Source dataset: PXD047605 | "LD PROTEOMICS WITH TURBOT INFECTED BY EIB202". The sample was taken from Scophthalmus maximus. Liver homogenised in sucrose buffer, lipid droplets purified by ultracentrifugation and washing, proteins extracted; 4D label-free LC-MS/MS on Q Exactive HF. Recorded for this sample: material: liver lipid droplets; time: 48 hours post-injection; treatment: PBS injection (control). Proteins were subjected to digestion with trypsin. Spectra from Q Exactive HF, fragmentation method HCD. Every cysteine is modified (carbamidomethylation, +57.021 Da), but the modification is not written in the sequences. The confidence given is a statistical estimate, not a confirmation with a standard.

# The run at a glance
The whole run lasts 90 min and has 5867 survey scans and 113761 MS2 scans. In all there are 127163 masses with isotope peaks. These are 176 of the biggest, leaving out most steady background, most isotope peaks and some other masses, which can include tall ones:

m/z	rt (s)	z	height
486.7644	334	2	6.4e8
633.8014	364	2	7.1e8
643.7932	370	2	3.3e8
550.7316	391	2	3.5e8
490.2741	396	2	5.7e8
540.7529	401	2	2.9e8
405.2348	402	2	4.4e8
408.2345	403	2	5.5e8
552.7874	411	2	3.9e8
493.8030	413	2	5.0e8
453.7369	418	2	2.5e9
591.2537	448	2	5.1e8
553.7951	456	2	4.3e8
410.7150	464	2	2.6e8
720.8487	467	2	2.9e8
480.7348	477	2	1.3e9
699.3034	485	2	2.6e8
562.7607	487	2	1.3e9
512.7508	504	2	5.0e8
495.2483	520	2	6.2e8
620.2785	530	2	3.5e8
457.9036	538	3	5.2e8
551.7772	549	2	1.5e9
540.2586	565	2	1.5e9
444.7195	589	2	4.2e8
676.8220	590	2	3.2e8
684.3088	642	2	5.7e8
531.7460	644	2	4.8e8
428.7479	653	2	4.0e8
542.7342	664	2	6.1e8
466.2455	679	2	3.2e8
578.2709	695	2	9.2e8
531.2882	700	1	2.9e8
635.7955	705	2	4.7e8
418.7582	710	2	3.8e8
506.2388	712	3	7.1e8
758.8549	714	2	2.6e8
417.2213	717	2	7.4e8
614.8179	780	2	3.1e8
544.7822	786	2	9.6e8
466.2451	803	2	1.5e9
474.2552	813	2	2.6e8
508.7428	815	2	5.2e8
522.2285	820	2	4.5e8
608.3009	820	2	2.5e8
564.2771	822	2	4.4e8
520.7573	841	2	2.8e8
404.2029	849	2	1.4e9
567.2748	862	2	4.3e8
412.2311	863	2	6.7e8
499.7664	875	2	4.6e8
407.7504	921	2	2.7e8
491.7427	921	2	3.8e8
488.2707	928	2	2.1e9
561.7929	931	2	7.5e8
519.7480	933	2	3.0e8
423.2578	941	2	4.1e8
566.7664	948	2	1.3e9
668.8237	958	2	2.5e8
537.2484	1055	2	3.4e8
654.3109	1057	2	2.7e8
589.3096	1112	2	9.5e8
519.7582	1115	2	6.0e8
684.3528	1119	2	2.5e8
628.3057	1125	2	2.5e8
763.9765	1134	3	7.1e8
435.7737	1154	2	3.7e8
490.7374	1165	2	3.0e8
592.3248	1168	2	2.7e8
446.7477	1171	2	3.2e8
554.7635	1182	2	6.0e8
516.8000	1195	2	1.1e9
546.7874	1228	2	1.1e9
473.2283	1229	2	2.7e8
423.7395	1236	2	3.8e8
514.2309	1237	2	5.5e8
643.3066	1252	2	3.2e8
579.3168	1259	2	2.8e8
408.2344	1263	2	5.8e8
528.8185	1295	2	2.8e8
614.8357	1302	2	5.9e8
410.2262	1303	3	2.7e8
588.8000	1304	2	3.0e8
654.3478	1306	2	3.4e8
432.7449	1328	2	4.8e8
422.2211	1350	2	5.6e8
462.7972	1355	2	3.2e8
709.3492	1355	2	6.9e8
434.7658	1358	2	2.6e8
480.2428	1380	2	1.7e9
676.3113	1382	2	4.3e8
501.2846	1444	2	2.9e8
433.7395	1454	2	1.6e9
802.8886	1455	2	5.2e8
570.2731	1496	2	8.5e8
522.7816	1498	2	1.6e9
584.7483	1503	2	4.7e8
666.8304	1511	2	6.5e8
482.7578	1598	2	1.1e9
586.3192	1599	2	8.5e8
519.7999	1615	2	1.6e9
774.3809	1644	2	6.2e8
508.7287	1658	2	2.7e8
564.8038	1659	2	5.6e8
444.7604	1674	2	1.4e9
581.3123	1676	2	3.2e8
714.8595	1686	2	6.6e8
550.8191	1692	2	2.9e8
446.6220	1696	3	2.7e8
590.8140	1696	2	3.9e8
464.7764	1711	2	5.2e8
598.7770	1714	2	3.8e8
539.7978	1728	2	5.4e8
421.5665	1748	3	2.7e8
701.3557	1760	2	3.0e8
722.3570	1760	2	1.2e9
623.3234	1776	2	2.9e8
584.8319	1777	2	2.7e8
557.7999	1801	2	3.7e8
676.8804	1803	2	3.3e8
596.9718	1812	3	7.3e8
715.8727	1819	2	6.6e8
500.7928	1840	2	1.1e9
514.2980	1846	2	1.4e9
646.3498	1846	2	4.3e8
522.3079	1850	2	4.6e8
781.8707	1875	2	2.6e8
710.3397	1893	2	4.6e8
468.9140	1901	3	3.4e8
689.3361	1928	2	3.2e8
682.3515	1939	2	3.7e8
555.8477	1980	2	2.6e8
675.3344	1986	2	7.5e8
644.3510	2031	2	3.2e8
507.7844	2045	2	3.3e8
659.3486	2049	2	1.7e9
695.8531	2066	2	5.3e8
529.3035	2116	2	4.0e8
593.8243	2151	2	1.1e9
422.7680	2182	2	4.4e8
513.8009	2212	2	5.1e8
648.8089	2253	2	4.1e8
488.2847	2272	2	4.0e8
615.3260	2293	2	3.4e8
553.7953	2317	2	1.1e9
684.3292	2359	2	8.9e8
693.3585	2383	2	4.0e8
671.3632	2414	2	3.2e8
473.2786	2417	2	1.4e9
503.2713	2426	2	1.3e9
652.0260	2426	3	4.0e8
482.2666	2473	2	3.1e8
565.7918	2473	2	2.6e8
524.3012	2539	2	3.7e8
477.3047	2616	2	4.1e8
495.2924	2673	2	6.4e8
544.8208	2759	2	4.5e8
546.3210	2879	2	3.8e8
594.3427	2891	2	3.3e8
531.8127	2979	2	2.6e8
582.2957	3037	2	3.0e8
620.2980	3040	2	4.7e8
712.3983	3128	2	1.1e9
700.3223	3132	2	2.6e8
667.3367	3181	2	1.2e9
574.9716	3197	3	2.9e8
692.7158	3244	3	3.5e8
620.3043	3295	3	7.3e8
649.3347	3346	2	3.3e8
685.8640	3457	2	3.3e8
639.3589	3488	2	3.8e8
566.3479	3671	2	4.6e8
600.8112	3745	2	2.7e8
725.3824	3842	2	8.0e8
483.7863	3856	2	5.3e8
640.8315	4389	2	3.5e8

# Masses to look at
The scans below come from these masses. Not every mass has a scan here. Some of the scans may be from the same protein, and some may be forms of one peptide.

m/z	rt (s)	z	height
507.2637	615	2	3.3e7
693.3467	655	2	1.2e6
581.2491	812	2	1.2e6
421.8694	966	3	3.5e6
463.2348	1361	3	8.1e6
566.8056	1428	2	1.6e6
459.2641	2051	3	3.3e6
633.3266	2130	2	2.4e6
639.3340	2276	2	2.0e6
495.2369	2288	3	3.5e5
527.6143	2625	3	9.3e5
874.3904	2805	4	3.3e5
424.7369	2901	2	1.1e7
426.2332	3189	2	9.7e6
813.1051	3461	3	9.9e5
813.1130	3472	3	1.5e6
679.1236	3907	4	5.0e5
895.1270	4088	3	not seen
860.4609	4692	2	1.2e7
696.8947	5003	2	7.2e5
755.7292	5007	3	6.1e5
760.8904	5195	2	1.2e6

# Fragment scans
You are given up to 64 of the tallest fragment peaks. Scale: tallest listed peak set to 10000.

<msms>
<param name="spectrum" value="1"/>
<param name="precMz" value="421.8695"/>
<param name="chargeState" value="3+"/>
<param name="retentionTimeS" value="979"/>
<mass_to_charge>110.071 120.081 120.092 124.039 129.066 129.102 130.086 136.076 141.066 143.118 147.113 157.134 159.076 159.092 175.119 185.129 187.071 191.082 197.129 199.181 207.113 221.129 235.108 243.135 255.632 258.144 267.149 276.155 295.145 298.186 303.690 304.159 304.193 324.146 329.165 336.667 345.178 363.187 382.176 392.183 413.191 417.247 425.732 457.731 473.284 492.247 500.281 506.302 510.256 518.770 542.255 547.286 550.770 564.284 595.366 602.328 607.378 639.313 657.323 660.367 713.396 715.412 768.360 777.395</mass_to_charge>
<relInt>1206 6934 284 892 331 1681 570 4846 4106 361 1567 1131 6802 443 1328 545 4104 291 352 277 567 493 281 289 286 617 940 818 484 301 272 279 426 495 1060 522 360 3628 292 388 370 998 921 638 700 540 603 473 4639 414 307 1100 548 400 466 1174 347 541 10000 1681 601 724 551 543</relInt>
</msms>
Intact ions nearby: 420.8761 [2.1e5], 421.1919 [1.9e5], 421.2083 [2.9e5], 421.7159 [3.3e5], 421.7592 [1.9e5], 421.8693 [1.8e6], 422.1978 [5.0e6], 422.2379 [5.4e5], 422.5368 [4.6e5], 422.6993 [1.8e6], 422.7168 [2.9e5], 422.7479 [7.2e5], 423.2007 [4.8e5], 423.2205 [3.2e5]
Peak annotations: 175.119 is y1 +R, 304.159 is y2 +E, 417.247 is y3 +I, 564.284 is y4 +M(+15.99), 777.395 is y6 +NV, 457.731 is y7²⁺ +H, 550.770 is y8²⁺ +W, 500.281 is y4-CH4SO, 713.396 is y6-CH4SO, 425.732 is y7-CH4SO²⁺, 518.770 is y8-CH4SO²⁺, 542.255 is y8-NH3²⁺, 110.071 is H immonium, 136.076 is Y immonium, 159.092 is W immonium
Rank 1: YWHNVM(+15.99)IER [strong, 90%]
Protein: Coiled-coil-helix-coiled-coil-helix domain-containing protein 7 (CHCHD7, A0A2U9CZ73)

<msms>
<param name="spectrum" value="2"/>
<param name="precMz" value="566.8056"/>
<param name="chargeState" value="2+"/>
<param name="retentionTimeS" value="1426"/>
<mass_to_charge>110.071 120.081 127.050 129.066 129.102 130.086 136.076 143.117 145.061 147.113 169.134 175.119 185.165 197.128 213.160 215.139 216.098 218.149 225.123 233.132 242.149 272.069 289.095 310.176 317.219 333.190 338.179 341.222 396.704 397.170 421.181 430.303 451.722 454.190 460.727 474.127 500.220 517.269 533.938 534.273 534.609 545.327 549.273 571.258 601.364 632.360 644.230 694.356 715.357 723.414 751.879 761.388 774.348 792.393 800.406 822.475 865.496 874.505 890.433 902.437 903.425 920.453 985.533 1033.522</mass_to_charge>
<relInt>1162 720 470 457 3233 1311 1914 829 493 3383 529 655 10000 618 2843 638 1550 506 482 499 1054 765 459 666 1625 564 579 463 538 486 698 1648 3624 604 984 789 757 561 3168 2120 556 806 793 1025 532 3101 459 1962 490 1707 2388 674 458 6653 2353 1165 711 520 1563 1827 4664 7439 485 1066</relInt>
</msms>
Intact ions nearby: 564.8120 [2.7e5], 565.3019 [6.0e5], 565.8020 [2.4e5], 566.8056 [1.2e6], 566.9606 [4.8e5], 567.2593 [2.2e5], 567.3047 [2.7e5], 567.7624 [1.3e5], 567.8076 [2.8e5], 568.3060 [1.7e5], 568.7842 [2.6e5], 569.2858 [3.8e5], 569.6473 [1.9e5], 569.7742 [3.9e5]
Peak annotations: 147.113 is y1 +K, 317.219 is y3 +GL, 430.303 is y4 +L, 545.327 is y5 +D, 632.360 is y6 +S, 792.393 is y7 +C, 396.704 is y7²⁺, 920.453 is y8 +Q, 460.727 is y8²⁺, 1033.522 is y9 +I, 517.269 is y9²⁺, 213.160 is b2 +VI, 341.222 is b3 +Q, 129.102 is y1-H2O, 130.086 is y1-NH3, 902.437 is y8-H2O, 903.425 is y8-NH3, 451.722 is y8-H2O²⁺, 571.258 is b5-NH3, 185.165 is a2, 242.149 is int IQ, 289.095 is int QC
Rank 1: VIQCSDLGLK [very strong, 99%]
Protein: Decorin (F2P81_018878, A0A6A4S5U7)

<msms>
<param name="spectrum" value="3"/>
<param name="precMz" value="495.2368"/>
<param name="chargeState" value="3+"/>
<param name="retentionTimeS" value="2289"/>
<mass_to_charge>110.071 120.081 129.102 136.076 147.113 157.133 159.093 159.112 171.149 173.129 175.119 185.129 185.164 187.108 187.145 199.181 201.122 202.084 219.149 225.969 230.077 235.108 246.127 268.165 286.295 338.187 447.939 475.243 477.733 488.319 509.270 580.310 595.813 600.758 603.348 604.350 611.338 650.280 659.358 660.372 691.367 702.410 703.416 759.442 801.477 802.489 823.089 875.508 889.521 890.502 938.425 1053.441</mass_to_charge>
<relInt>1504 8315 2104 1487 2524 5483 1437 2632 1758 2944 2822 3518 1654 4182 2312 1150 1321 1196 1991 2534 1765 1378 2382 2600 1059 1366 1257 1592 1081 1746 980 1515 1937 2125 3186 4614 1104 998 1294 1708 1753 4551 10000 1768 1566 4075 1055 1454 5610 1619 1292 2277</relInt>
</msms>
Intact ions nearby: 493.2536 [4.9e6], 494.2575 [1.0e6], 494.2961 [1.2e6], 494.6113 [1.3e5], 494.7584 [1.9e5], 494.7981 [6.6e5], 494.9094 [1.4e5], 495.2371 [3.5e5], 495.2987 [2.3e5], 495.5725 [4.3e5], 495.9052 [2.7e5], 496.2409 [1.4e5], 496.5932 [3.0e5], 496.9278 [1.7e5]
Peak annotations: 175.119 is y1 +R, 338.187 is y2 +Y, 475.243 is y3 +H, 938.425 is y7, 1053.441 is y8 +D, 600.758 is y9²⁺ +F, 185.129 is b2 +AL, 157.133 is a2, 110.071 is H immonium, 120.081 is F immonium, 136.076 is Y immonium
Rank 1: ALVFDSNFDHYR [very strong, 99%]
Protein: Gamma-aminobutyric acid receptor subunit alpha-2 (F2P81_007907, A0A6A4TBT0)

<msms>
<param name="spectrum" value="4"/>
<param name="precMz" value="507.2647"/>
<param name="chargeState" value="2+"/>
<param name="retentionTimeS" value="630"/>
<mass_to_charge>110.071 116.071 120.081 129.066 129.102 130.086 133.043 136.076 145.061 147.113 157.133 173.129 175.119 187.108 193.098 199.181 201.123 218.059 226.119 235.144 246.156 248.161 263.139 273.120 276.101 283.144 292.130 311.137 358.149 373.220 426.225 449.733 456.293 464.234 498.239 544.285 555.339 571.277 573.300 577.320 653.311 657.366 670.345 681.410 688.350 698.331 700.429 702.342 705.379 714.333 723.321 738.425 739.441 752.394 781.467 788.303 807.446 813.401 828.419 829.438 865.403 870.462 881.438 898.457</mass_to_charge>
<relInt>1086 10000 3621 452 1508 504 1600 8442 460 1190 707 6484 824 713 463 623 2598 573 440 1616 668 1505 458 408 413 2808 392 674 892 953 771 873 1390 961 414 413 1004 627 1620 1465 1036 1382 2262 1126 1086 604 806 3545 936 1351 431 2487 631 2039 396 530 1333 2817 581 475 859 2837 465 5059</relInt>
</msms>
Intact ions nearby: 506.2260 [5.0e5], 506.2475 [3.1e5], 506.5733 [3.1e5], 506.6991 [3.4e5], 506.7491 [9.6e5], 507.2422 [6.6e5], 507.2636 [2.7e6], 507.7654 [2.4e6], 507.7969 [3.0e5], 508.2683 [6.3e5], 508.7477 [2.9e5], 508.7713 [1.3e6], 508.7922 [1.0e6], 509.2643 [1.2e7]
Peak annotations: 116.071 is y1 +P, 276.101 is y2 +C, 714.333 is y6, 813.401 is y7 +V, 201.123 is b2 +SL, 456.293 is b4 +VR, 681.410 is b6 +PQ, 738.425 is b7 +G, 898.457 is b8 +C, 449.733 is b8²⁺, 881.438 is b8-NH3, 173.129 is a2, 870.462 is a8, 133.043 is C(cam) immonium
Rank 1: SLVRPQGCP [very strong, 99%]
Protein: N-acylethanolamine-hydrolyzing acid amidase (SMAX5B_014364, A0A2U9BH79)
Probably mixed in: FYEAEPTR/2 at m/z 506.74, with 175.119 is y1, 311.137 is b2, 373.220 is y3, 573.300 is y5, 702.342 is y6, 865.403 is y7

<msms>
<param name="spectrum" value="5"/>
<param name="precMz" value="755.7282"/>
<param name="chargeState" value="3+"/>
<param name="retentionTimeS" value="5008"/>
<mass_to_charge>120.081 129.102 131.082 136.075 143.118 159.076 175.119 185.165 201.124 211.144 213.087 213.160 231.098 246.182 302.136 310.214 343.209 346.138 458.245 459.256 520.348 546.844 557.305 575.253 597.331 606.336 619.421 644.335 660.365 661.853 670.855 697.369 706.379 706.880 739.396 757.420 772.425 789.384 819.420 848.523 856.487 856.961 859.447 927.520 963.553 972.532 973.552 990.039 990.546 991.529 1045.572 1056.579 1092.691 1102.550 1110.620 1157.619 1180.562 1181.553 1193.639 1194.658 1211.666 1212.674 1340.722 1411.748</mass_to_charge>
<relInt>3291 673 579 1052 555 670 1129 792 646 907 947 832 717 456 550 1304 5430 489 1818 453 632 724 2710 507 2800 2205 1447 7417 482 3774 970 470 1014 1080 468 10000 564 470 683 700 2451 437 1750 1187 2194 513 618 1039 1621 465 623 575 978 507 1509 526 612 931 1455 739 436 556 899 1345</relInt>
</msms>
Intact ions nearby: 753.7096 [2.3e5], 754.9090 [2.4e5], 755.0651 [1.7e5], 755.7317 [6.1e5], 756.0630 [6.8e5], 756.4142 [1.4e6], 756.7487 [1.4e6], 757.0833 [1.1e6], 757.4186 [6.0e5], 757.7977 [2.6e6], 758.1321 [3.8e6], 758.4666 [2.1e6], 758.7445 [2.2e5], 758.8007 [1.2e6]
Peak annotations: no ion series assigned
Rank 1: no confident match

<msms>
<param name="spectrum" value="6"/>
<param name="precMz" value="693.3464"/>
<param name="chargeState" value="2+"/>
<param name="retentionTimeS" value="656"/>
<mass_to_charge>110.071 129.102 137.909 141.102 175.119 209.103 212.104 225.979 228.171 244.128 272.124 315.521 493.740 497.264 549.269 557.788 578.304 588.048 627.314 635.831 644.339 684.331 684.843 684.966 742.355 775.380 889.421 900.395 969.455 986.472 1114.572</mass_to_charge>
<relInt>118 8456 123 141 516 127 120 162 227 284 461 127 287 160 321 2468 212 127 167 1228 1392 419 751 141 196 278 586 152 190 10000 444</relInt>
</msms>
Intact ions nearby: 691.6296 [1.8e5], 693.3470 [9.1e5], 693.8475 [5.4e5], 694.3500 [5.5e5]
Peak annotations: 175.119 is y1 +R, 644.339 is y6, 775.380 is y7 +M, 889.421 is y8 +N, 986.472 is y9 +P, 493.740 is y9²⁺, 1114.572 is y10 +K, 557.788 is y10²⁺, 635.831 is y12²⁺ +GV, 272.124 is b3 +DGV, 742.355 is b7, 627.314 is y6-NH3, 969.455 is y9-NH3, 549.269 is y10-NH3²⁺, 244.128 is a3, 212.104 is int PN, 228.171 is int VK
Rank 1: DGVKPNMPTAAER [very strong, 99%]
Protein: Coiled-coil-helix-coiled-coil-helix domain-containing protein 7 (CHCHD7, A0A2U9CZ73)

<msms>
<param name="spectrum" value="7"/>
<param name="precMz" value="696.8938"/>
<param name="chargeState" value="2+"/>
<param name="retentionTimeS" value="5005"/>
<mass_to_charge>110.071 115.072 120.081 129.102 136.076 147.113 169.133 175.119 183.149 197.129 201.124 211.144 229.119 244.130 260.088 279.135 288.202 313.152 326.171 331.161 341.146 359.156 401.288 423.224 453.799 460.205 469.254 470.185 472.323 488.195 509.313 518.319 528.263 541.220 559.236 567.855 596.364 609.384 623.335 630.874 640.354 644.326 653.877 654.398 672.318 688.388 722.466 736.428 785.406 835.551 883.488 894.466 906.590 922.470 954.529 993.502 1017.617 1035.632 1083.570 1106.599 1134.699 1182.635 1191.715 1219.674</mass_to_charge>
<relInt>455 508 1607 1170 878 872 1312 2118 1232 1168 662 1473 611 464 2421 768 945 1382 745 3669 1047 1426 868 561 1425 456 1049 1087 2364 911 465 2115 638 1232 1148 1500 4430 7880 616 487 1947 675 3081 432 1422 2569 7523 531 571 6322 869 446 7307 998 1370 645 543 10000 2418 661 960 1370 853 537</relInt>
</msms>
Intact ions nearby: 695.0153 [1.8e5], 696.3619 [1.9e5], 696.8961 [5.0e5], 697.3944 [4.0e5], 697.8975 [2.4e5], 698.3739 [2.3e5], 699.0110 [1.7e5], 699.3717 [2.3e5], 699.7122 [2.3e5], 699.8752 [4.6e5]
Peak annotations: 147.113 is y1 +K, 423.224 is y3 +FE, 623.335 is y5 +SI, 736.428 is y6 +L, 883.488 is y7 +F, 954.529 is y8 +A, 1083.570 is y9 +E, 1182.635 is y10 +V, 640.354 is y11²⁺ +P, 211.144 is b2 +LP, 129.102 is y1-H2O, 469.254 is y8-NH3²⁺, 183.149 is a2, 688.388 is precursor-NH3²⁺, 120.081 is F immonium
Rank 1: LPVEAFLSIFEK [very strong, 99%]
Protein: lysophospholipase (F2P81_010505, A0A6A4T323)

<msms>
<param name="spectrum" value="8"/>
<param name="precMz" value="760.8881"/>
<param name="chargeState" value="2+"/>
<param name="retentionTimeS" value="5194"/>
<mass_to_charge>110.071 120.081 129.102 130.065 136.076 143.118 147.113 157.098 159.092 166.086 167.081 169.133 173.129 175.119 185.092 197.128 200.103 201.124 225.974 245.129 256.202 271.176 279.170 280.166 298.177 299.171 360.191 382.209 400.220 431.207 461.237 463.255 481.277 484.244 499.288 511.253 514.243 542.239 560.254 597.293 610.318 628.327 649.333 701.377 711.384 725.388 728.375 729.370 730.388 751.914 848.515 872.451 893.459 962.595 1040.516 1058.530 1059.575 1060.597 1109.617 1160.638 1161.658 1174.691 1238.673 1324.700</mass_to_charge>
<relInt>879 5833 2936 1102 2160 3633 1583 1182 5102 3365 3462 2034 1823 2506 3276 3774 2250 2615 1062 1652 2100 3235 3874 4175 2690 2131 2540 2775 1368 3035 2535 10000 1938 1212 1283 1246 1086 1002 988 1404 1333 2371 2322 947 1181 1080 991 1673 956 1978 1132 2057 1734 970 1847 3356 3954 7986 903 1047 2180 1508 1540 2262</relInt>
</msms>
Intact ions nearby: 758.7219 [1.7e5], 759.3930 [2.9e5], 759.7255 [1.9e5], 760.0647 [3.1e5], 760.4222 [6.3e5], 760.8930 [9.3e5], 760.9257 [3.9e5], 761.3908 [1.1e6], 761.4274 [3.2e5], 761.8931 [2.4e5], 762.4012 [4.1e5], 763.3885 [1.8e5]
Peak annotations: 166.086 is y1 +F, 279.170 is y2 +L, 463.255 is y4 +PS, 649.333 is y5 +W, 893.459 is y7 +PF, 200.103 is b3 +AAG, 299.171 is b4 +V, 400.220 is b5 +T, 499.288 is b6 +V, 628.327 is b7 +E, 725.388 is b8 +P, 872.451 is b9 +F, 1058.530 is b10 +W, 382.209 is b5-H2O, 481.277 is b6-H2O, 610.318 is b7-H2O, 1040.516 is b10-H2O, 271.176 is a4, 280.166 is int PSL-H2O, 298.177 is int PSL, 431.207 is int PFW, 728.375 is int PFWPSL, 120.081 is F immonium, 159.092 is W immonium
Rank 1: AAGVTVEPFWPSLF [strong, 90%]
Protein: Large ribosomal subunit protein P1 (F2P81_023319, A0A2U9CY05)

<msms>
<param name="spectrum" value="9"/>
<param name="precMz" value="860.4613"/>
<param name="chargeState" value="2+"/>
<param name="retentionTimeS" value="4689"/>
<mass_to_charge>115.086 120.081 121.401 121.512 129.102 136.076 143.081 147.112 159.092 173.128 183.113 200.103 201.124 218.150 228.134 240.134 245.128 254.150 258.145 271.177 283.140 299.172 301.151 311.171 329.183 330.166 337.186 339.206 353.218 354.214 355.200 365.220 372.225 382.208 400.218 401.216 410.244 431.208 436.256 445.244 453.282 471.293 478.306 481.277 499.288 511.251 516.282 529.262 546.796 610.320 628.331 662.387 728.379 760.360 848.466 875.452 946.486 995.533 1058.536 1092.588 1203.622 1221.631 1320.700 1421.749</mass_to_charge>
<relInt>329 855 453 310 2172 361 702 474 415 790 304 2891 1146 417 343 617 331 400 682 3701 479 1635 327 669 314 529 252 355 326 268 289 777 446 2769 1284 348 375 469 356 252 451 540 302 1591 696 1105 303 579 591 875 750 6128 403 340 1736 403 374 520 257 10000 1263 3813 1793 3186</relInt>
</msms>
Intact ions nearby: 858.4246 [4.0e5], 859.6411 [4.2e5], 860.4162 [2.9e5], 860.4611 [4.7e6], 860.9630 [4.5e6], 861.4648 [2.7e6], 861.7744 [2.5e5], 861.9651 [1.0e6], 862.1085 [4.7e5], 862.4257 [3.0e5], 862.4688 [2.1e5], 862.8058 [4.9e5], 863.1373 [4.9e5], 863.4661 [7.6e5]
Against scan 8, the neutral mass is about 199.15 Da heavier. Recurring here: scan 8's b3, b4, b5, b6, b7 and b10. Moved by the same mass: that scan's y2 to 478.306 (y4 here), y4 to 662.387 (y6 here), y5 to 848.466 (y7 here), y7 to 1092.588 (y9 here).
Peak annotations: 147.112 is y1 +K, 218.150 is y2 +A, 365.220 is y3 +F, 478.306 is y4 +L, 662.387 is y6 +PS, 848.466 is y7 +W, 995.533 is y8 +F, 1092.588 is y9 +P, 546.796 is y9²⁺, 1221.631 is y10 +E, 1320.700 is y11 +V, 1421.749 is y12 +T, 143.081 is b2 +AA, 200.103 is b3 +G, 299.172 is b4 +V, 400.218 is b5 +T, 499.288 is b6 +V, 628.331 is b7 +E, 1058.536 is b10 +PFW, 129.102 is y1-H2O, 201.124 is y2-NH3, 1203.622 is y10-H2O, 382.208 is b5-H2O, 481.277 is b6-H2O, 610.320 is b7-H2O, 115.086 is a2, 271.177 is a4, 372.225 is a5, 471.293 is a6, 228.134 is int AGV, 240.134 is int GVT-H2O, 245.128 is int PF, 258.145 is int GVT, 329.183 is int AGVT, 330.166 is int TVE, 431.208 is int PFW, 445.244 is int PSLF, 516.282 is int PSLFA, 728.379 is int PFWPSL, 120.081 is F immonium, 159.092 is W immonium
Rank 1: AAGVTVEPFWPSLFAK [very strong, 99%]
Protein: Large ribosomal subunit protein P1 (F2P81_023319, A0A2U9CY05)

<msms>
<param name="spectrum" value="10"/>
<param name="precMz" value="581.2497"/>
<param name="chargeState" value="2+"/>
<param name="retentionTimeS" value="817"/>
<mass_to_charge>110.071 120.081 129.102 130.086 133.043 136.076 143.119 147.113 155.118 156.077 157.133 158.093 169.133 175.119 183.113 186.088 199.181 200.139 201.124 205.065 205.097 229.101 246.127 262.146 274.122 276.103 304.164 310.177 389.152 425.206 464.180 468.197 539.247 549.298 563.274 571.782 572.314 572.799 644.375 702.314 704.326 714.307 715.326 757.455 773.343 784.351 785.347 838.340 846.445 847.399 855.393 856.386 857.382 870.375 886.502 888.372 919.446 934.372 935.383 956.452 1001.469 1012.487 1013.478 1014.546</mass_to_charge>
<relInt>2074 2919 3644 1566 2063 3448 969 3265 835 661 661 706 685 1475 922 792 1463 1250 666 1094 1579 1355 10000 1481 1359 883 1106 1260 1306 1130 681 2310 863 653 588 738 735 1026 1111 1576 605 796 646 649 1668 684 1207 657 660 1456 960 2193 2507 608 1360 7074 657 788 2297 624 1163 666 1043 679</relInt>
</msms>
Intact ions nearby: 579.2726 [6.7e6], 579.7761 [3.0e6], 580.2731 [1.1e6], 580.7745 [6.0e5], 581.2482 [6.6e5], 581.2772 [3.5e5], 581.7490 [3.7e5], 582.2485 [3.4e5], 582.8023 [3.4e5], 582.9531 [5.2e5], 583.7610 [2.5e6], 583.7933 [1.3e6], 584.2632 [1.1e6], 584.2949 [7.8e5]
Peak annotations: 147.113 is y1 +K, 425.206 is y3 +YD, 539.247 is y4 +N, 702.314 is y5 +Y, 773.343 is y6 +A, 888.372 is y7 +D, 1001.469 is y8 +L, 274.122 is b2 +CL, 389.152 is b3 +D, 129.102 is y1-H2O, 130.086 is y1-NH3, 870.375 is y7-H2O, 133.043 is a1, 246.127 is a2, 464.180 is int DAYN, 136.076 is Y immonium
Rank 1: CLDAYNYDK [very strong, 99%]
Protein: Coiled-coil-helix-coiled-coil-helix domain-containing protein 7 (CHCHD7, A0A2U9CZ73)
Probably mixed in: M(+15.99)GAEIANQALK/2 at m/z 581.30, with 205.065 is b2, 276.103 is b3, 644.375 is y6, 757.455 is y7, 886.502 is y8

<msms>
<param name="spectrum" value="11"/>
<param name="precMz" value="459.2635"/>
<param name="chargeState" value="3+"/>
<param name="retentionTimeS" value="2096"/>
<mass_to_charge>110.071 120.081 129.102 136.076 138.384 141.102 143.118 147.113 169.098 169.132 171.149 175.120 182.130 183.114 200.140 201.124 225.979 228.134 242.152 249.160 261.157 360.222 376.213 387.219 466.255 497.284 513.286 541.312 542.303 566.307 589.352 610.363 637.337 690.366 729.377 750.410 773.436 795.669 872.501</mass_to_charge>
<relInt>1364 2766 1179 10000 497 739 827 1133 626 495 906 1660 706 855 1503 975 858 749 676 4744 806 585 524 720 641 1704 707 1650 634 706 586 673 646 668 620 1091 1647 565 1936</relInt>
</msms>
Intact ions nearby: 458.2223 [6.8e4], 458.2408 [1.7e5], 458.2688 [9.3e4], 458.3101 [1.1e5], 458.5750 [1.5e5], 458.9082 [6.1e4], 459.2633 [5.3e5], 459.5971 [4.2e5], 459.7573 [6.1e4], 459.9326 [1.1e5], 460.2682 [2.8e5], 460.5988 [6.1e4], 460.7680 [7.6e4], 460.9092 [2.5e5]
Peak annotations: 147.113 is y1 +K, 261.157 is y2 +N, 360.222 is y3 +V, 497.284 is y4 +H, 610.363 is y5 +L, 773.436 is y6 +Y, 387.219 is y6²⁺, 872.501 is y7 +V, 129.102 is y1-H2O, 249.160 is a2, 200.140 is int QV-CO, 228.134 is int QV, 242.152 is int IQ, 513.286 is int VYLH, 110.071 is H immonium, 136.076 is Y immonium
Rank 1: YIQVVYLHVNK [very strong, 99%]
Protein: Decorin (F2P81_018878, A0A6A4S5U7)

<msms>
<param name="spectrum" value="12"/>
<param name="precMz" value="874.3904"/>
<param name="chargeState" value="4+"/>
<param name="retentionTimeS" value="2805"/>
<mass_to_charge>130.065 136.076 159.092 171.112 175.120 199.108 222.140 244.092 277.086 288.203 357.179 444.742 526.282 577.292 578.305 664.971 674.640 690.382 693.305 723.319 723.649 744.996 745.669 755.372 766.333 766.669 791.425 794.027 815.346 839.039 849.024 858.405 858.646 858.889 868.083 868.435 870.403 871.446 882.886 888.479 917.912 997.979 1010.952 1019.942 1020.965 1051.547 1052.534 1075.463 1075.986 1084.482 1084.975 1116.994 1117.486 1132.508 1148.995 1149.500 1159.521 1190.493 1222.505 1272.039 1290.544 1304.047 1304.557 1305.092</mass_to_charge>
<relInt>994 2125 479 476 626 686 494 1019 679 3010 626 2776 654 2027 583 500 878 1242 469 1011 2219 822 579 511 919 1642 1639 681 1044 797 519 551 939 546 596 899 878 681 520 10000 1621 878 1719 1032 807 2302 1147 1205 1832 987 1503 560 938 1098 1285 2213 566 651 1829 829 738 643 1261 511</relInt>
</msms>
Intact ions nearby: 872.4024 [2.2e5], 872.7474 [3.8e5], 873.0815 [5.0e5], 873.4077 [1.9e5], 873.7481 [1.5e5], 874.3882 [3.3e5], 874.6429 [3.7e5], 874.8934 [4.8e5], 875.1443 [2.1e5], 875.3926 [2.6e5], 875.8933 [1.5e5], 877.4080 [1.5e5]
Peak annotations: 175.120 is y1 +R, 288.203 is y2 +I, 577.292 is y5 +SSD, 690.382 is y6 +L, 791.425 is y7 +T, 888.479 is y8 +P, 444.742 is y8²⁺, 1051.547 is y9 +Y, 526.282 is y9²⁺, 917.912 is y15²⁺, 755.372 is b6, 870.403 is b7 +D, 1084.482 is b18²⁺, 723.319 is b18³⁺, 1148.995 is b19²⁺ +E, 766.333 is b19³⁺, 1222.505 is b20²⁺ +M(+15.99), 815.346 is b20³⁺, 1304.047 is b21²⁺ +Y, 871.446 is y8-NH3, 1304.557 is y22-NH3²⁺, 1075.463 is b18-H2O²⁺, 171.112 is int PT-CO, 199.108 is int PT, 277.086 is int EM(+15.99), 136.076 is Y immonium, 159.092 is W immonium, 723.649 is b18³⁺ 13C, 766.669 is b19³⁺ 13C, 1084.975 is b18²⁺ 13C, 1149.500 is b19²⁺ 13C
Rank 1: FLDELHDHGQLHSMSAW(+31.99)MEM(+15.99)YPTLSSDIR [very weak, 15%] / FLDELHDHGQLHSMSAWM(+31.99)EM(+15.99)YPTLSSDIR [very weak, 10%] / FLDELHDHGQLHSM(+31.99)SAWMEM(+15.99)YPTLSSDIR [very weak, 5%] / other [moderate, 70%]
Positional isomers that this scan does not fully resolve.
Protein: Pre-mRNA-processing factor 40 homolog A (F2P81_021234, A0A6A4S0P3), if the peptide is right

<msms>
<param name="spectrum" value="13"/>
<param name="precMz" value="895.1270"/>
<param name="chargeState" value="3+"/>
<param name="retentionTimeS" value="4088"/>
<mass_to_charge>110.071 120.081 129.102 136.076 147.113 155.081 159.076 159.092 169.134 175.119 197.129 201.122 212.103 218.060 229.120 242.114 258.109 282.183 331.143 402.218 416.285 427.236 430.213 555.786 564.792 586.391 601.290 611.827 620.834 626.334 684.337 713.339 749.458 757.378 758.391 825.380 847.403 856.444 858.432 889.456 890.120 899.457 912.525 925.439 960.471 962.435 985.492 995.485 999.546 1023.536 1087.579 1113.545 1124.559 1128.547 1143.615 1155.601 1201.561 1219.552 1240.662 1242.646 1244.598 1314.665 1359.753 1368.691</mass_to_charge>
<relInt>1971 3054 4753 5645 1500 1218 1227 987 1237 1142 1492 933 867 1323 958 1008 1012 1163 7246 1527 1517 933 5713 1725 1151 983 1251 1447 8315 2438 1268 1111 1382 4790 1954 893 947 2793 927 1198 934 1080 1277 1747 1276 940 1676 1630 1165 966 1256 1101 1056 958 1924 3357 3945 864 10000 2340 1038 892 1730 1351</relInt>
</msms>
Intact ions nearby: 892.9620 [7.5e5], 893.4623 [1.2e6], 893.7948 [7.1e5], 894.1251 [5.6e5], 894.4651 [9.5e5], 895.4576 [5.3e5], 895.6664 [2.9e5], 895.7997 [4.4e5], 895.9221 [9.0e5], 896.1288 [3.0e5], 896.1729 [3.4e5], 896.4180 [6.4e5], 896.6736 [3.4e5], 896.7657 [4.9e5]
Peak annotations: 147.113 is y1 +K, 201.122 is b2 +VT, 564.792 is b11²⁺, 129.102 is y1-H2O, 555.786 is b11-H2O²⁺, 889.456 is precursor-NH3³⁺, 110.071 is H immonium, 120.081 is F immonium
Rank 1: VTLSEGPHHVAIFKDSGREFDLTK [weak, 40%] / other [weak, 60%]

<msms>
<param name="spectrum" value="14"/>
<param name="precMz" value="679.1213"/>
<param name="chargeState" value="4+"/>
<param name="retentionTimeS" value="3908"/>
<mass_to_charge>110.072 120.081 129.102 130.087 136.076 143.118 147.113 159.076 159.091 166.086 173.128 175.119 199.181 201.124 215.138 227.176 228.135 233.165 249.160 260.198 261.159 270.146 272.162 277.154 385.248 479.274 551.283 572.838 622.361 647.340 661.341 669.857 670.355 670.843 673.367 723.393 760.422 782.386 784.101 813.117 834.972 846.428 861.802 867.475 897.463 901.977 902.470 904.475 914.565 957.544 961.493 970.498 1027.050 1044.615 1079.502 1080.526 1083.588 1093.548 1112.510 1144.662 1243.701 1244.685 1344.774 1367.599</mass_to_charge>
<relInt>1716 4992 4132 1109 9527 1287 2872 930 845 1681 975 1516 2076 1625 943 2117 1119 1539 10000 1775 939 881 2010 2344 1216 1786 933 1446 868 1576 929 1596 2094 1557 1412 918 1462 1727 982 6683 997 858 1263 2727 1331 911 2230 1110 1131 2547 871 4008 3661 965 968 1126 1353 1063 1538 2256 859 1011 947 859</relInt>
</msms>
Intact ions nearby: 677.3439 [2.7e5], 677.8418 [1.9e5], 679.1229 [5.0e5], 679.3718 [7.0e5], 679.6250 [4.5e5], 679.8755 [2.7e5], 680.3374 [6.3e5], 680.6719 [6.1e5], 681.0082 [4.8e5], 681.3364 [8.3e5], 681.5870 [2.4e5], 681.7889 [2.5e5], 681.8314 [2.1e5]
Peak annotations: 147.113 is y1 +K, 260.198 is y2 +I, 914.565 is y8, 1144.662 is y10 +TE, 572.838 is y10²⁺, 1243.701 is y11 +V, 622.361 is y11²⁺, 1344.774 is y12 +T, 901.977 is y16²⁺, 970.498 is y17²⁺ +H, 647.340 is y17³⁺, 1027.050 is y18²⁺ +L, 1083.588 is y19²⁺ +I, 760.422 is y20³⁺ +L, 784.101 is y21³⁺ +A, 813.117 is y22³⁺ +S, 867.475 is y23³⁺ +Y, 277.154 is b2 +IY, 129.102 is y1-H2O, 130.087 is y1-NH3, 961.493 is y17-H2O²⁺, 249.160 is a2, 159.076 is int SA, 173.128 is int VT-CO, 199.181 is int LI-CO, 201.124 is int VT, 227.176 is int LI, 228.135 is int LN, 272.162 is int SAL, 385.248 is int SALI, 110.072 is H immonium, 136.076 is Y immonium
Rank 1: IYSALILHDDEVTVTEDKLNALIK [very strong, 99%]
Protein: Large ribosomal subunit protein P1 (F2P81_023319, A0A2U9CY05)

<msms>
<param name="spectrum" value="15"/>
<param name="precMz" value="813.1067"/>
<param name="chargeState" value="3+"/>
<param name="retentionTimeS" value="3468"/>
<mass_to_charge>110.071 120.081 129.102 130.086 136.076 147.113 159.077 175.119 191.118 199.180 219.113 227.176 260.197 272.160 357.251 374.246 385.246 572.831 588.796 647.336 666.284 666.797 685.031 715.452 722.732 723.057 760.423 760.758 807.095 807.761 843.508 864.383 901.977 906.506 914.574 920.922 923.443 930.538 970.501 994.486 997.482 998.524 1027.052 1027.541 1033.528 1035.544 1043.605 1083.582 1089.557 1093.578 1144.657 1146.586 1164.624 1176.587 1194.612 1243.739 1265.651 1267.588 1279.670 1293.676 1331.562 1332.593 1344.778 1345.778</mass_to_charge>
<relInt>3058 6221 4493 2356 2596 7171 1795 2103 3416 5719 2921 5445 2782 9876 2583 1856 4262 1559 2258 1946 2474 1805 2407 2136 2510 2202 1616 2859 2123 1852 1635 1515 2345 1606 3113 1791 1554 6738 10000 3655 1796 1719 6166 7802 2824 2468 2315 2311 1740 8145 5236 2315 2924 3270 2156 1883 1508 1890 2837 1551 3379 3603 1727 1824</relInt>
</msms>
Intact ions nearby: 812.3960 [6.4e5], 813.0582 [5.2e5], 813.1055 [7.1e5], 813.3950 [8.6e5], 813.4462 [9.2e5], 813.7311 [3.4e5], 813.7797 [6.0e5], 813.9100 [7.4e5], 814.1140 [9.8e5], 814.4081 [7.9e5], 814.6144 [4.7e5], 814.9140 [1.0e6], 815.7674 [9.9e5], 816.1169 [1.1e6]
Compared with scan 14, the neutral mass is about 276.16 Da lighter. Recurring here: scan 14's y10, y10²⁺, y12, y16²⁺, y17²⁺, y18²⁺, y19²⁺ and y20³⁺.
Peak annotations: 147.113 is y1 +K, 260.197 is y2 +I, 914.574 is y8, 1043.605 is y9 +E, 1144.657 is y10 +T, 572.831 is y10²⁺, 1243.739 is y11 +V, 1344.778 is y12 +T, 901.977 is y16²⁺, 970.501 is y17²⁺ +H, 1027.052 is y18²⁺ +L, 1083.582 is y19²⁺ +I, 722.732 is y19³⁺, 760.423 is y20³⁺ +L, 159.077 is b2 +SA, 272.160 is b3 +L, 385.246 is b4 +I, 994.486 is b9, 1194.612 is b11 +VT, 1293.676 is b12 +V, 647.336 is b12²⁺, 1089.557 is b20²⁺, 129.102 is y1-H2O, 130.086 is y1-NH3, 1176.587 is b11-H2O, 588.796 is b11-H2O²⁺, 357.251 is a4, 807.095 is precursor-H2O³⁺, 199.180 is int LI-CO, 227.176 is int LI, 110.071 is H immonium, 760.758 is y20³⁺ 13C, 1345.778 is y12 13C
Rank 1: SALILHDDEVTVTEDKLNALIK [very strong, 99%]
Protein: Large ribosomal subunit protein P1 (F2P81_023319, A0A2U9CY05)

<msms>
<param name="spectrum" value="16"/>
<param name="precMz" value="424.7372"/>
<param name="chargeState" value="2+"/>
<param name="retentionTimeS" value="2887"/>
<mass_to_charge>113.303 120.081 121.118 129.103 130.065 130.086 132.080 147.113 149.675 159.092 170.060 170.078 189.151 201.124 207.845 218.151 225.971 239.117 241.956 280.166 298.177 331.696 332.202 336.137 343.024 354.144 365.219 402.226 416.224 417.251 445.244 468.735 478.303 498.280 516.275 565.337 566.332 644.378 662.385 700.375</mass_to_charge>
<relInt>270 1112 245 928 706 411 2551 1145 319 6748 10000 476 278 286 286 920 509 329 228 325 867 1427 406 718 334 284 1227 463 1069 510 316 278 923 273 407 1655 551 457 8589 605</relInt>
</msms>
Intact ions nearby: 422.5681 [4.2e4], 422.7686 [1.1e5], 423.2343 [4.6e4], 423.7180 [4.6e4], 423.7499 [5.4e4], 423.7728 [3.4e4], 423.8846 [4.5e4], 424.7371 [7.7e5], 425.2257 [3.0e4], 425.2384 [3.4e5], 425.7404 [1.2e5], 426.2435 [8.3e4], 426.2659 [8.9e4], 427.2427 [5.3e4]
Against scan 9, the neutral mass is about 871.45 Da lighter. The peaks in common include scan 9's y1, y2, y3, y4 and y6.
Peak annotations: 147.113 is y1 +K, 218.151 is y2 +A, 365.219 is y3 +F, 478.303 is y4 +L, 565.337 is y5 +S, 662.385 is y6 +P, 331.696 is y6²⁺, 129.103 is y1-H2O, 130.086 is y1-NH3, 201.124 is y2-NH3, 644.378 is y6-H2O, 416.224 is precursor-NH3²⁺, 280.166 is int PSL-H2O, 298.177 is int PSL, 445.244 is int PSLF, 120.081 is F immonium, 159.092 is W immonium
Rank 1: WPSLFAK [very strong, 99%]
Protein: Large ribosomal subunit protein P1 (F2P81_023319, A0A2U9CY05)

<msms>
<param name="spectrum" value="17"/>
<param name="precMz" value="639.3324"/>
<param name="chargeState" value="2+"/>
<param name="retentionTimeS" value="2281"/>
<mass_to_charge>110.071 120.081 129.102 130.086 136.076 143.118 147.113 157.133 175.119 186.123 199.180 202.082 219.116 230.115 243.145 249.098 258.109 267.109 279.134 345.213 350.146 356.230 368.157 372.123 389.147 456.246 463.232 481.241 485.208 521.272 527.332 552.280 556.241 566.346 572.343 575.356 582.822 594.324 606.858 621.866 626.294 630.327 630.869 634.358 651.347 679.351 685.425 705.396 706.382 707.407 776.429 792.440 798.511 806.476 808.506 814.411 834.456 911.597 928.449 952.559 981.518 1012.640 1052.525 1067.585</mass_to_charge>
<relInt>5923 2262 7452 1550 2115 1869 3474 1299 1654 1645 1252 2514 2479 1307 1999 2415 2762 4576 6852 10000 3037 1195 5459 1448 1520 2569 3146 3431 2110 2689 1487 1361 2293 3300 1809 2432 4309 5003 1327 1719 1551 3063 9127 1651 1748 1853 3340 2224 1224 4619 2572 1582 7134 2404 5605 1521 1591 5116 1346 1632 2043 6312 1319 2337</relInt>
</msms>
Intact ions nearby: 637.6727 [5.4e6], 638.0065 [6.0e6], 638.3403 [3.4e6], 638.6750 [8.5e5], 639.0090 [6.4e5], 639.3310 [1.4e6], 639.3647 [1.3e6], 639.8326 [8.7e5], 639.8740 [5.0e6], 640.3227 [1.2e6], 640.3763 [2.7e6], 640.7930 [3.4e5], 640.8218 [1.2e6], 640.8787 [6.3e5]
Peak annotations: 279.134 is y2 +PY, 521.272 is y5 +GGK, 634.358 is y6 +I, 705.396 is y7 +A, 776.429 is y8 +A, 258.109 is b2 +QE, 389.147 is b3 +M, 814.411 is b8, 372.123 is b3-NH3, 485.208 is b4-NH3, 556.241 is b5-NH3, 626.294 is b6-H2O, 981.518 is b10-H2O, 230.115 is a2, 630.327 is precursor-H2O²⁺, 136.076 is Y immonium
Rank 1: QEMLAAIGGKPY [very strong, 99%]
Protein: Coiled-coil-helix-coiled-coil-helix domain-containing protein 7 (CHCHD7, A0A2U9CZ73)
Probably mixed in: LPDGSPAIGVPVR/2 at m/z 639.36, with 175.119 is y1, 527.332 is y5, 808.506 is y8, 952.559 is y10, 1067.585 is y11

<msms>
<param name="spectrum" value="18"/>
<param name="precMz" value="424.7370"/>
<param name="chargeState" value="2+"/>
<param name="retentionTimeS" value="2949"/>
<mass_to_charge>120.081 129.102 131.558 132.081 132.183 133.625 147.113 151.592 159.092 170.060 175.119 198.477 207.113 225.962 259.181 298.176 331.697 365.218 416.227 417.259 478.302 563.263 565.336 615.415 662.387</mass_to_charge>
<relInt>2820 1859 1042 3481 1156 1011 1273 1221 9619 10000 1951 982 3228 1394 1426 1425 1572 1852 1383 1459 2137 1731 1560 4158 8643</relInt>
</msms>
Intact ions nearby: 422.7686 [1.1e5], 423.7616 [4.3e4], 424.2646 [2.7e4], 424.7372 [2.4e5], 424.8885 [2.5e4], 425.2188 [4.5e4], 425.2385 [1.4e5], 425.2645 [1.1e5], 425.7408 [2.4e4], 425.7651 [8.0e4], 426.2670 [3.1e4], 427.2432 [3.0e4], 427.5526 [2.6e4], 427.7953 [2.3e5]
The same precursor as scan 16. The peaks in common include scan 16's y1, y3, y4, y5, y6 and y6²⁺.
Peak annotations: 147.113 is y1 +K, 365.218 is y3 +FA, 478.302 is y4 +L, 565.336 is y5 +S, 662.387 is y6 +P, 331.697 is y6²⁺, 129.102 is y1-H2O, 416.227 is precursor-NH3²⁺, 298.176 is int PSL, 120.081 is F immonium, 159.092 is W immonium
Rank 1: WPSLFAK [very strong, 99%]
Protein: Large ribosomal subunit protein P1 (F2P81_023319, A0A2U9CY05)

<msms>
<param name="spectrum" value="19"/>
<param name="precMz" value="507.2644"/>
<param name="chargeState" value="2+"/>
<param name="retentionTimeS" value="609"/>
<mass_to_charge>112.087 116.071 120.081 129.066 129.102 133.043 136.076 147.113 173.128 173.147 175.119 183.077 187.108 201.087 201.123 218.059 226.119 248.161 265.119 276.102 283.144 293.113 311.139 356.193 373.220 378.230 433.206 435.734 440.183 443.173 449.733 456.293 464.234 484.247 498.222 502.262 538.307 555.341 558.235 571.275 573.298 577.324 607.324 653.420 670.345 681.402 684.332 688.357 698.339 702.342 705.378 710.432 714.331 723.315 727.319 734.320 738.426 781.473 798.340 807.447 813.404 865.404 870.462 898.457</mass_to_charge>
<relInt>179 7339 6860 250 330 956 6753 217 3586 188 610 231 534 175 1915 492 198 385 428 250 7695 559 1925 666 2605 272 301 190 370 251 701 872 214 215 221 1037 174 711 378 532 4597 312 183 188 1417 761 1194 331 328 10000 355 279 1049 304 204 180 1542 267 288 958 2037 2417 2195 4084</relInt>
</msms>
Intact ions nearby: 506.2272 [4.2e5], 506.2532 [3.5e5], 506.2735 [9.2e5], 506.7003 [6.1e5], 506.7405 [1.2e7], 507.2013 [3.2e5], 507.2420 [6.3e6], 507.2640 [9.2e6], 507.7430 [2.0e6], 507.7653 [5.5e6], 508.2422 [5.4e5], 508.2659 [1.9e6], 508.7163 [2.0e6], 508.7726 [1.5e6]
Same precursor as scan 4 and at about the same time. Recurring here: that scan's b6, b7, b8, b8²⁺, y1, y2, y6 and y7.
Peak annotations: 116.071 is y1 +P, 276.102 is y2 +C, 558.235 is y5 +PQG, 714.331 is y6 +R, 813.404 is y7 +V, 201.123 is b2 +SL, 456.293 is b4 +VR, 681.402 is b6 +PQ, 738.426 is b7 +G, 898.457 is b8 +C, 449.733 is b8²⁺, 443.173 is y4-H2O, 173.128 is a2, 710.432 is a7, 870.462 is a8, 112.087 is R-NH3 immonium, 133.043 is C(cam) immonium
Rank 1: SLVRPQGCP [very strong, 99%]
Protein: N-acylethanolamine-hydrolyzing acid amidase (SMAX5B_014364, A0A2U9BH79)
Probably mixed in: FYEAEPTR/2 at m/z 506.74, with 175.119 is y1, 311.139 is b2, 373.220 is y3, 440.183 is b3, 502.262 is y4, 573.298 is y5, 702.342 is y6, 865.404 is y7

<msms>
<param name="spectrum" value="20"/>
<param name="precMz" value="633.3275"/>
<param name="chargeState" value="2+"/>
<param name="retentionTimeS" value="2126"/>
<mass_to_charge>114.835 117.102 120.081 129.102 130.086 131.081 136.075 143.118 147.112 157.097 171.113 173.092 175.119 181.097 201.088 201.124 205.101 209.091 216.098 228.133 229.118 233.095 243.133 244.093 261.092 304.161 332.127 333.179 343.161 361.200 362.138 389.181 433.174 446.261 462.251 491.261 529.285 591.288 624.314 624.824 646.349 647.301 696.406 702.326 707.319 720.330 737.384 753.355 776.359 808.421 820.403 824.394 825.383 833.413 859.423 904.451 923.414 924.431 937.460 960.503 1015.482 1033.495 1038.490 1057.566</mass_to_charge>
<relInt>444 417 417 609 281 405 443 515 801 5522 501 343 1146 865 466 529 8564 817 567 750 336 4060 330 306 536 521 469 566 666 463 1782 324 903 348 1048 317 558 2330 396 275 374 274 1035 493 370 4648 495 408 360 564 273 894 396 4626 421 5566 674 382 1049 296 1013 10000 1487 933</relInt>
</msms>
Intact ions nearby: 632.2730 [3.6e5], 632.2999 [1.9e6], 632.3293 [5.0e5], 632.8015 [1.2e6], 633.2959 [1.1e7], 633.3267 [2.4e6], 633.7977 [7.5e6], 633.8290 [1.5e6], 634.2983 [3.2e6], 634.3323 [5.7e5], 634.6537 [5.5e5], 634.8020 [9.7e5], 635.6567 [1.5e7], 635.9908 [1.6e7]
Peak annotations: 147.112 is y1 +K, 462.251 is y4 +SDL, 737.384 is y7 +GAF, 808.421 is y8 +A, 937.460 is y9 +E, 216.098 is b3 +SAG, 129.102 is y1-H2O, 130.086 is y1-NH3, 131.081 is a2, 624.314 is precursor-H2O²⁺, 120.081 is F immonium
Rank 1: SAGIEAGAFSDLK [weak, 50%] / other [weak, 50%]
Protein: Decorin (F2P81_018878, A0A6A4S5U7), if the peptide is right
Probably mixed in: VQDVAFDSAWK/2 at m/z 633.31, with 228.133 is b2, 343.161 is b3, 491.261 is y4, 753.355 is y6, 824.394 is y7, 1038.490 is y9

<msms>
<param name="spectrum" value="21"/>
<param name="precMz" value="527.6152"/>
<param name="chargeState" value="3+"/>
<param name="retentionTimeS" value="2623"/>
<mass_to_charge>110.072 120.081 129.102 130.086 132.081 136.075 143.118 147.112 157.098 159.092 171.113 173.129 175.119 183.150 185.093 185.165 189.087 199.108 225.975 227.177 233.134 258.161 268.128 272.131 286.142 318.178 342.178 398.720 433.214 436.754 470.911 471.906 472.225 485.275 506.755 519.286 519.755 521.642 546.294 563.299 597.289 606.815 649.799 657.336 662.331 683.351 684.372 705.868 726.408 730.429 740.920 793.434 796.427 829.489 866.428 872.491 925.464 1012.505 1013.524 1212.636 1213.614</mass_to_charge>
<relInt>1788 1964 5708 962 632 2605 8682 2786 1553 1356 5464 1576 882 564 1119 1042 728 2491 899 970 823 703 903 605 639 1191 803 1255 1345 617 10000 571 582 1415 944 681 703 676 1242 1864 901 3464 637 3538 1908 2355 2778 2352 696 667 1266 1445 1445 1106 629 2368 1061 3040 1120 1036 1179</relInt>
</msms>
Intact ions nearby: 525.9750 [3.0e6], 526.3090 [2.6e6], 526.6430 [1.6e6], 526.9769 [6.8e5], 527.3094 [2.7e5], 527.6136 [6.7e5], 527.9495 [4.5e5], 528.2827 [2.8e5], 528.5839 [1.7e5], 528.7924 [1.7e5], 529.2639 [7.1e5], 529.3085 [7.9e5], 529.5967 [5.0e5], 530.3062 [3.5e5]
Peak annotations: 147.112 is y1 +K, 318.178 is y3 +GN, 546.294 is y5 +LD, 683.351 is y6 +H, 342.178 is y6²⁺, 796.427 is y7 +L, 398.720 is y7²⁺, 925.464 is y8 +E, 1012.505 is y9 +S, 506.755 is y9²⁺, 563.299 is y10²⁺ +L, 1212.636 is y11 +S, 606.815 is y11²⁺, 657.336 is y12²⁺ +T, 705.868 is y13²⁺ +P, 470.911 is y13³⁺, 171.113 is b2 +GL, 129.102 is y1-H2O, 130.086 is y1-NH3, 143.118 is a2, 189.087 is int TS, 199.108 is int PT, 268.128 is int PTS-H2O, 286.142 is int PTS, 110.072 is H immonium
Rank 1: GLPTSLSELHLDGNK [very strong, 99%]
Protein: Decorin (F2P81_018878, A0A6A4S5U7)

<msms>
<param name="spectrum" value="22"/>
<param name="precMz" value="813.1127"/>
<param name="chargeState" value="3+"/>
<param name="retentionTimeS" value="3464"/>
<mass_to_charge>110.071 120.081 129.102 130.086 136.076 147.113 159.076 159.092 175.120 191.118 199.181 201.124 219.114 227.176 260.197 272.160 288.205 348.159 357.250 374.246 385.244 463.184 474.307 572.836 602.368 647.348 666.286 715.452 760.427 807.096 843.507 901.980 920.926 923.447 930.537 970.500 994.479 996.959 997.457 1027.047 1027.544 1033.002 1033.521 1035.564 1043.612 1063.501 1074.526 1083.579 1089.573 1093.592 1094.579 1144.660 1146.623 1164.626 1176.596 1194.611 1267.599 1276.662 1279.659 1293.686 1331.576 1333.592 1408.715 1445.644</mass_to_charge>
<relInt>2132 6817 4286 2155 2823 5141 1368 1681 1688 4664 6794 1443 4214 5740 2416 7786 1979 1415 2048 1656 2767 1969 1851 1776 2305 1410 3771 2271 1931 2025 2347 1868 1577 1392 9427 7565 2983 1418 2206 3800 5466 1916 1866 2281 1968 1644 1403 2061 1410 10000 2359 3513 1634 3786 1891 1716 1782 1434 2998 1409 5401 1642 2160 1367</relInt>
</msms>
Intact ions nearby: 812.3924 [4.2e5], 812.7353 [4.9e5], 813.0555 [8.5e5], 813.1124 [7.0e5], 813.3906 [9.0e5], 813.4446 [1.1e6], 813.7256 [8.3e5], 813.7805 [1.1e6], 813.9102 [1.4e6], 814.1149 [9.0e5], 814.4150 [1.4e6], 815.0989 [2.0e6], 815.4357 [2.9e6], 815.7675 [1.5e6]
Same precursor as scan 15 and at about the same time. Recurring here: scan 15's y9, y10, y10²⁺, y16²⁺, y17²⁺, y18²⁺, y19²⁺ and y20³⁺.
Peak annotations: 147.113 is y1 +K, 260.197 is y2 +I, 1043.612 is y9, 1144.660 is y10 +T, 572.836 is y10²⁺, 901.980 is y16²⁺, 970.500 is y17²⁺ +H, 1027.047 is y18²⁺ +L, 1083.579 is y19²⁺ +I, 760.427 is y20³⁺ +L, 159.076 is b2 +SA, 272.160 is b3 +L, 385.244 is b4 +I, 994.479 is b9, 1194.611 is b11 +VT, 1293.686 is b12 +V, 647.348 is b12²⁺, 1089.573 is b20²⁺, 129.102 is y1-H2O, 130.086 is y1-NH3, 1176.596 is b11-H2O, 357.250 is a4, 807.096 is precursor-H2O³⁺, 110.071 is H immonium, 1027.544 is y18²⁺ 13C
Rank 1: SALILHDDEVTVTEDKLNALIK [very strong, 99%]
Protein: Large ribosomal subunit protein P1 (F2P81_023319, A0A2U9CY05)

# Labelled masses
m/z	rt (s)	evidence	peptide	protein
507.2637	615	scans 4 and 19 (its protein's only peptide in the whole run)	SLVRPQGCP	N-acylethanolamine-hydrolyzing acid amidase (A0A2U9BH79) (rests on one peptide)
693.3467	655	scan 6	DGVKPNMPTAAER	CHCHD7
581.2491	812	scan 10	CLDAYNYDK	CHCHD7
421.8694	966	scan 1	YWHNVM(+15.99)IER	CHCHD7
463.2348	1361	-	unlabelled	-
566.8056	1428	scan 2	VIQCSDLGLK	Decorin (A0A6A4S5U7)
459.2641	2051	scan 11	YIQVVYLHVNK	Decorin (A0A6A4S5U7)
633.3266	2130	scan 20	SAGIEAGAFSDLK (uncertain)	Decorin (A0A6A4S5U7), if the peptide is right
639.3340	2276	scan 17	QEMLAAIGGKPY	CHCHD7
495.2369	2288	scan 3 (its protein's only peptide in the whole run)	ALVFDSNFDHYR	Gamma-aminobutyric acid receptor subunit alpha-2 (A0A6A4TBT0) (rests on one peptide)
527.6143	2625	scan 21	GLPTSLSELHLDGNK	Decorin (A0A6A4S5U7)
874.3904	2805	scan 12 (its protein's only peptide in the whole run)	FLDELHDHGQLHSMSAW(+31.99)MEM(+15.99)YPTLSSDIR (only a guess)	Pre-mRNA-processing factor 40 homolog A (A0A6A4S0P3), if the peptide is right (rests on one peptide)
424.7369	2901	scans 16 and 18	WPSLFAK	Large ribosomal subunit protein P1 (A0A2U9CY05)
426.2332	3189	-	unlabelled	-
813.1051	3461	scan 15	SALILHDDEVTVTEDKLNALIK	Large ribosomal subunit protein P1 (A0A2U9CY05)
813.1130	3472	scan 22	SALILHDDEVTVTEDKLNALIK	Large ribosomal subunit protein P1 (A0A2U9CY05)
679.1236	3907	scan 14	IYSALILHDDEVTVTEDKLNALIK	Large ribosomal subunit protein P1 (A0A2U9CY05)
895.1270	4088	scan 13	VTLSEGPHHVAIFKDSGREFDLTK (only a guess)	-
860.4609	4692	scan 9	AAGVTVEPFWPSLFAK	Large ribosomal subunit protein P1 (A0A2U9CY05)
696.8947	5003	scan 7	LPVEAFLSIFEK	lysophospholipase (A0A6A4T323)
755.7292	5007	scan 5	unlabelled	-
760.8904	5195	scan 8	AAGVTVEPFWPSLF	Large ribosomal subunit protein P1 (A0A2U9CY05)

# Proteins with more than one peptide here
- Scans 1, 6, 10 and 17: 4 peptides of Coiled-coil-helix-coiled-coil-helix domain-containing protein 7 (CHCHD7, A0A2U9CZ73). These scans cover residues 27-35, 51-59 and 62-86 of its 86 residues.
- Scans 2, 11 and 21: 3 peptides of Decorin (F2P81_018878, A0A6A4S5U7). These scans cover residues 1062-1071, 1216-1230 and 1291-1301 of its 1359 residues. Scan 20 may belong here too.
- Scans 8, 9, 14, 15, 16, 18 and 22: 5 peptides of Large ribosomal subunit protein P1 (F2P81_023319, A0A2U9CY05). These scans cover residues 10-49 of its 113 residues.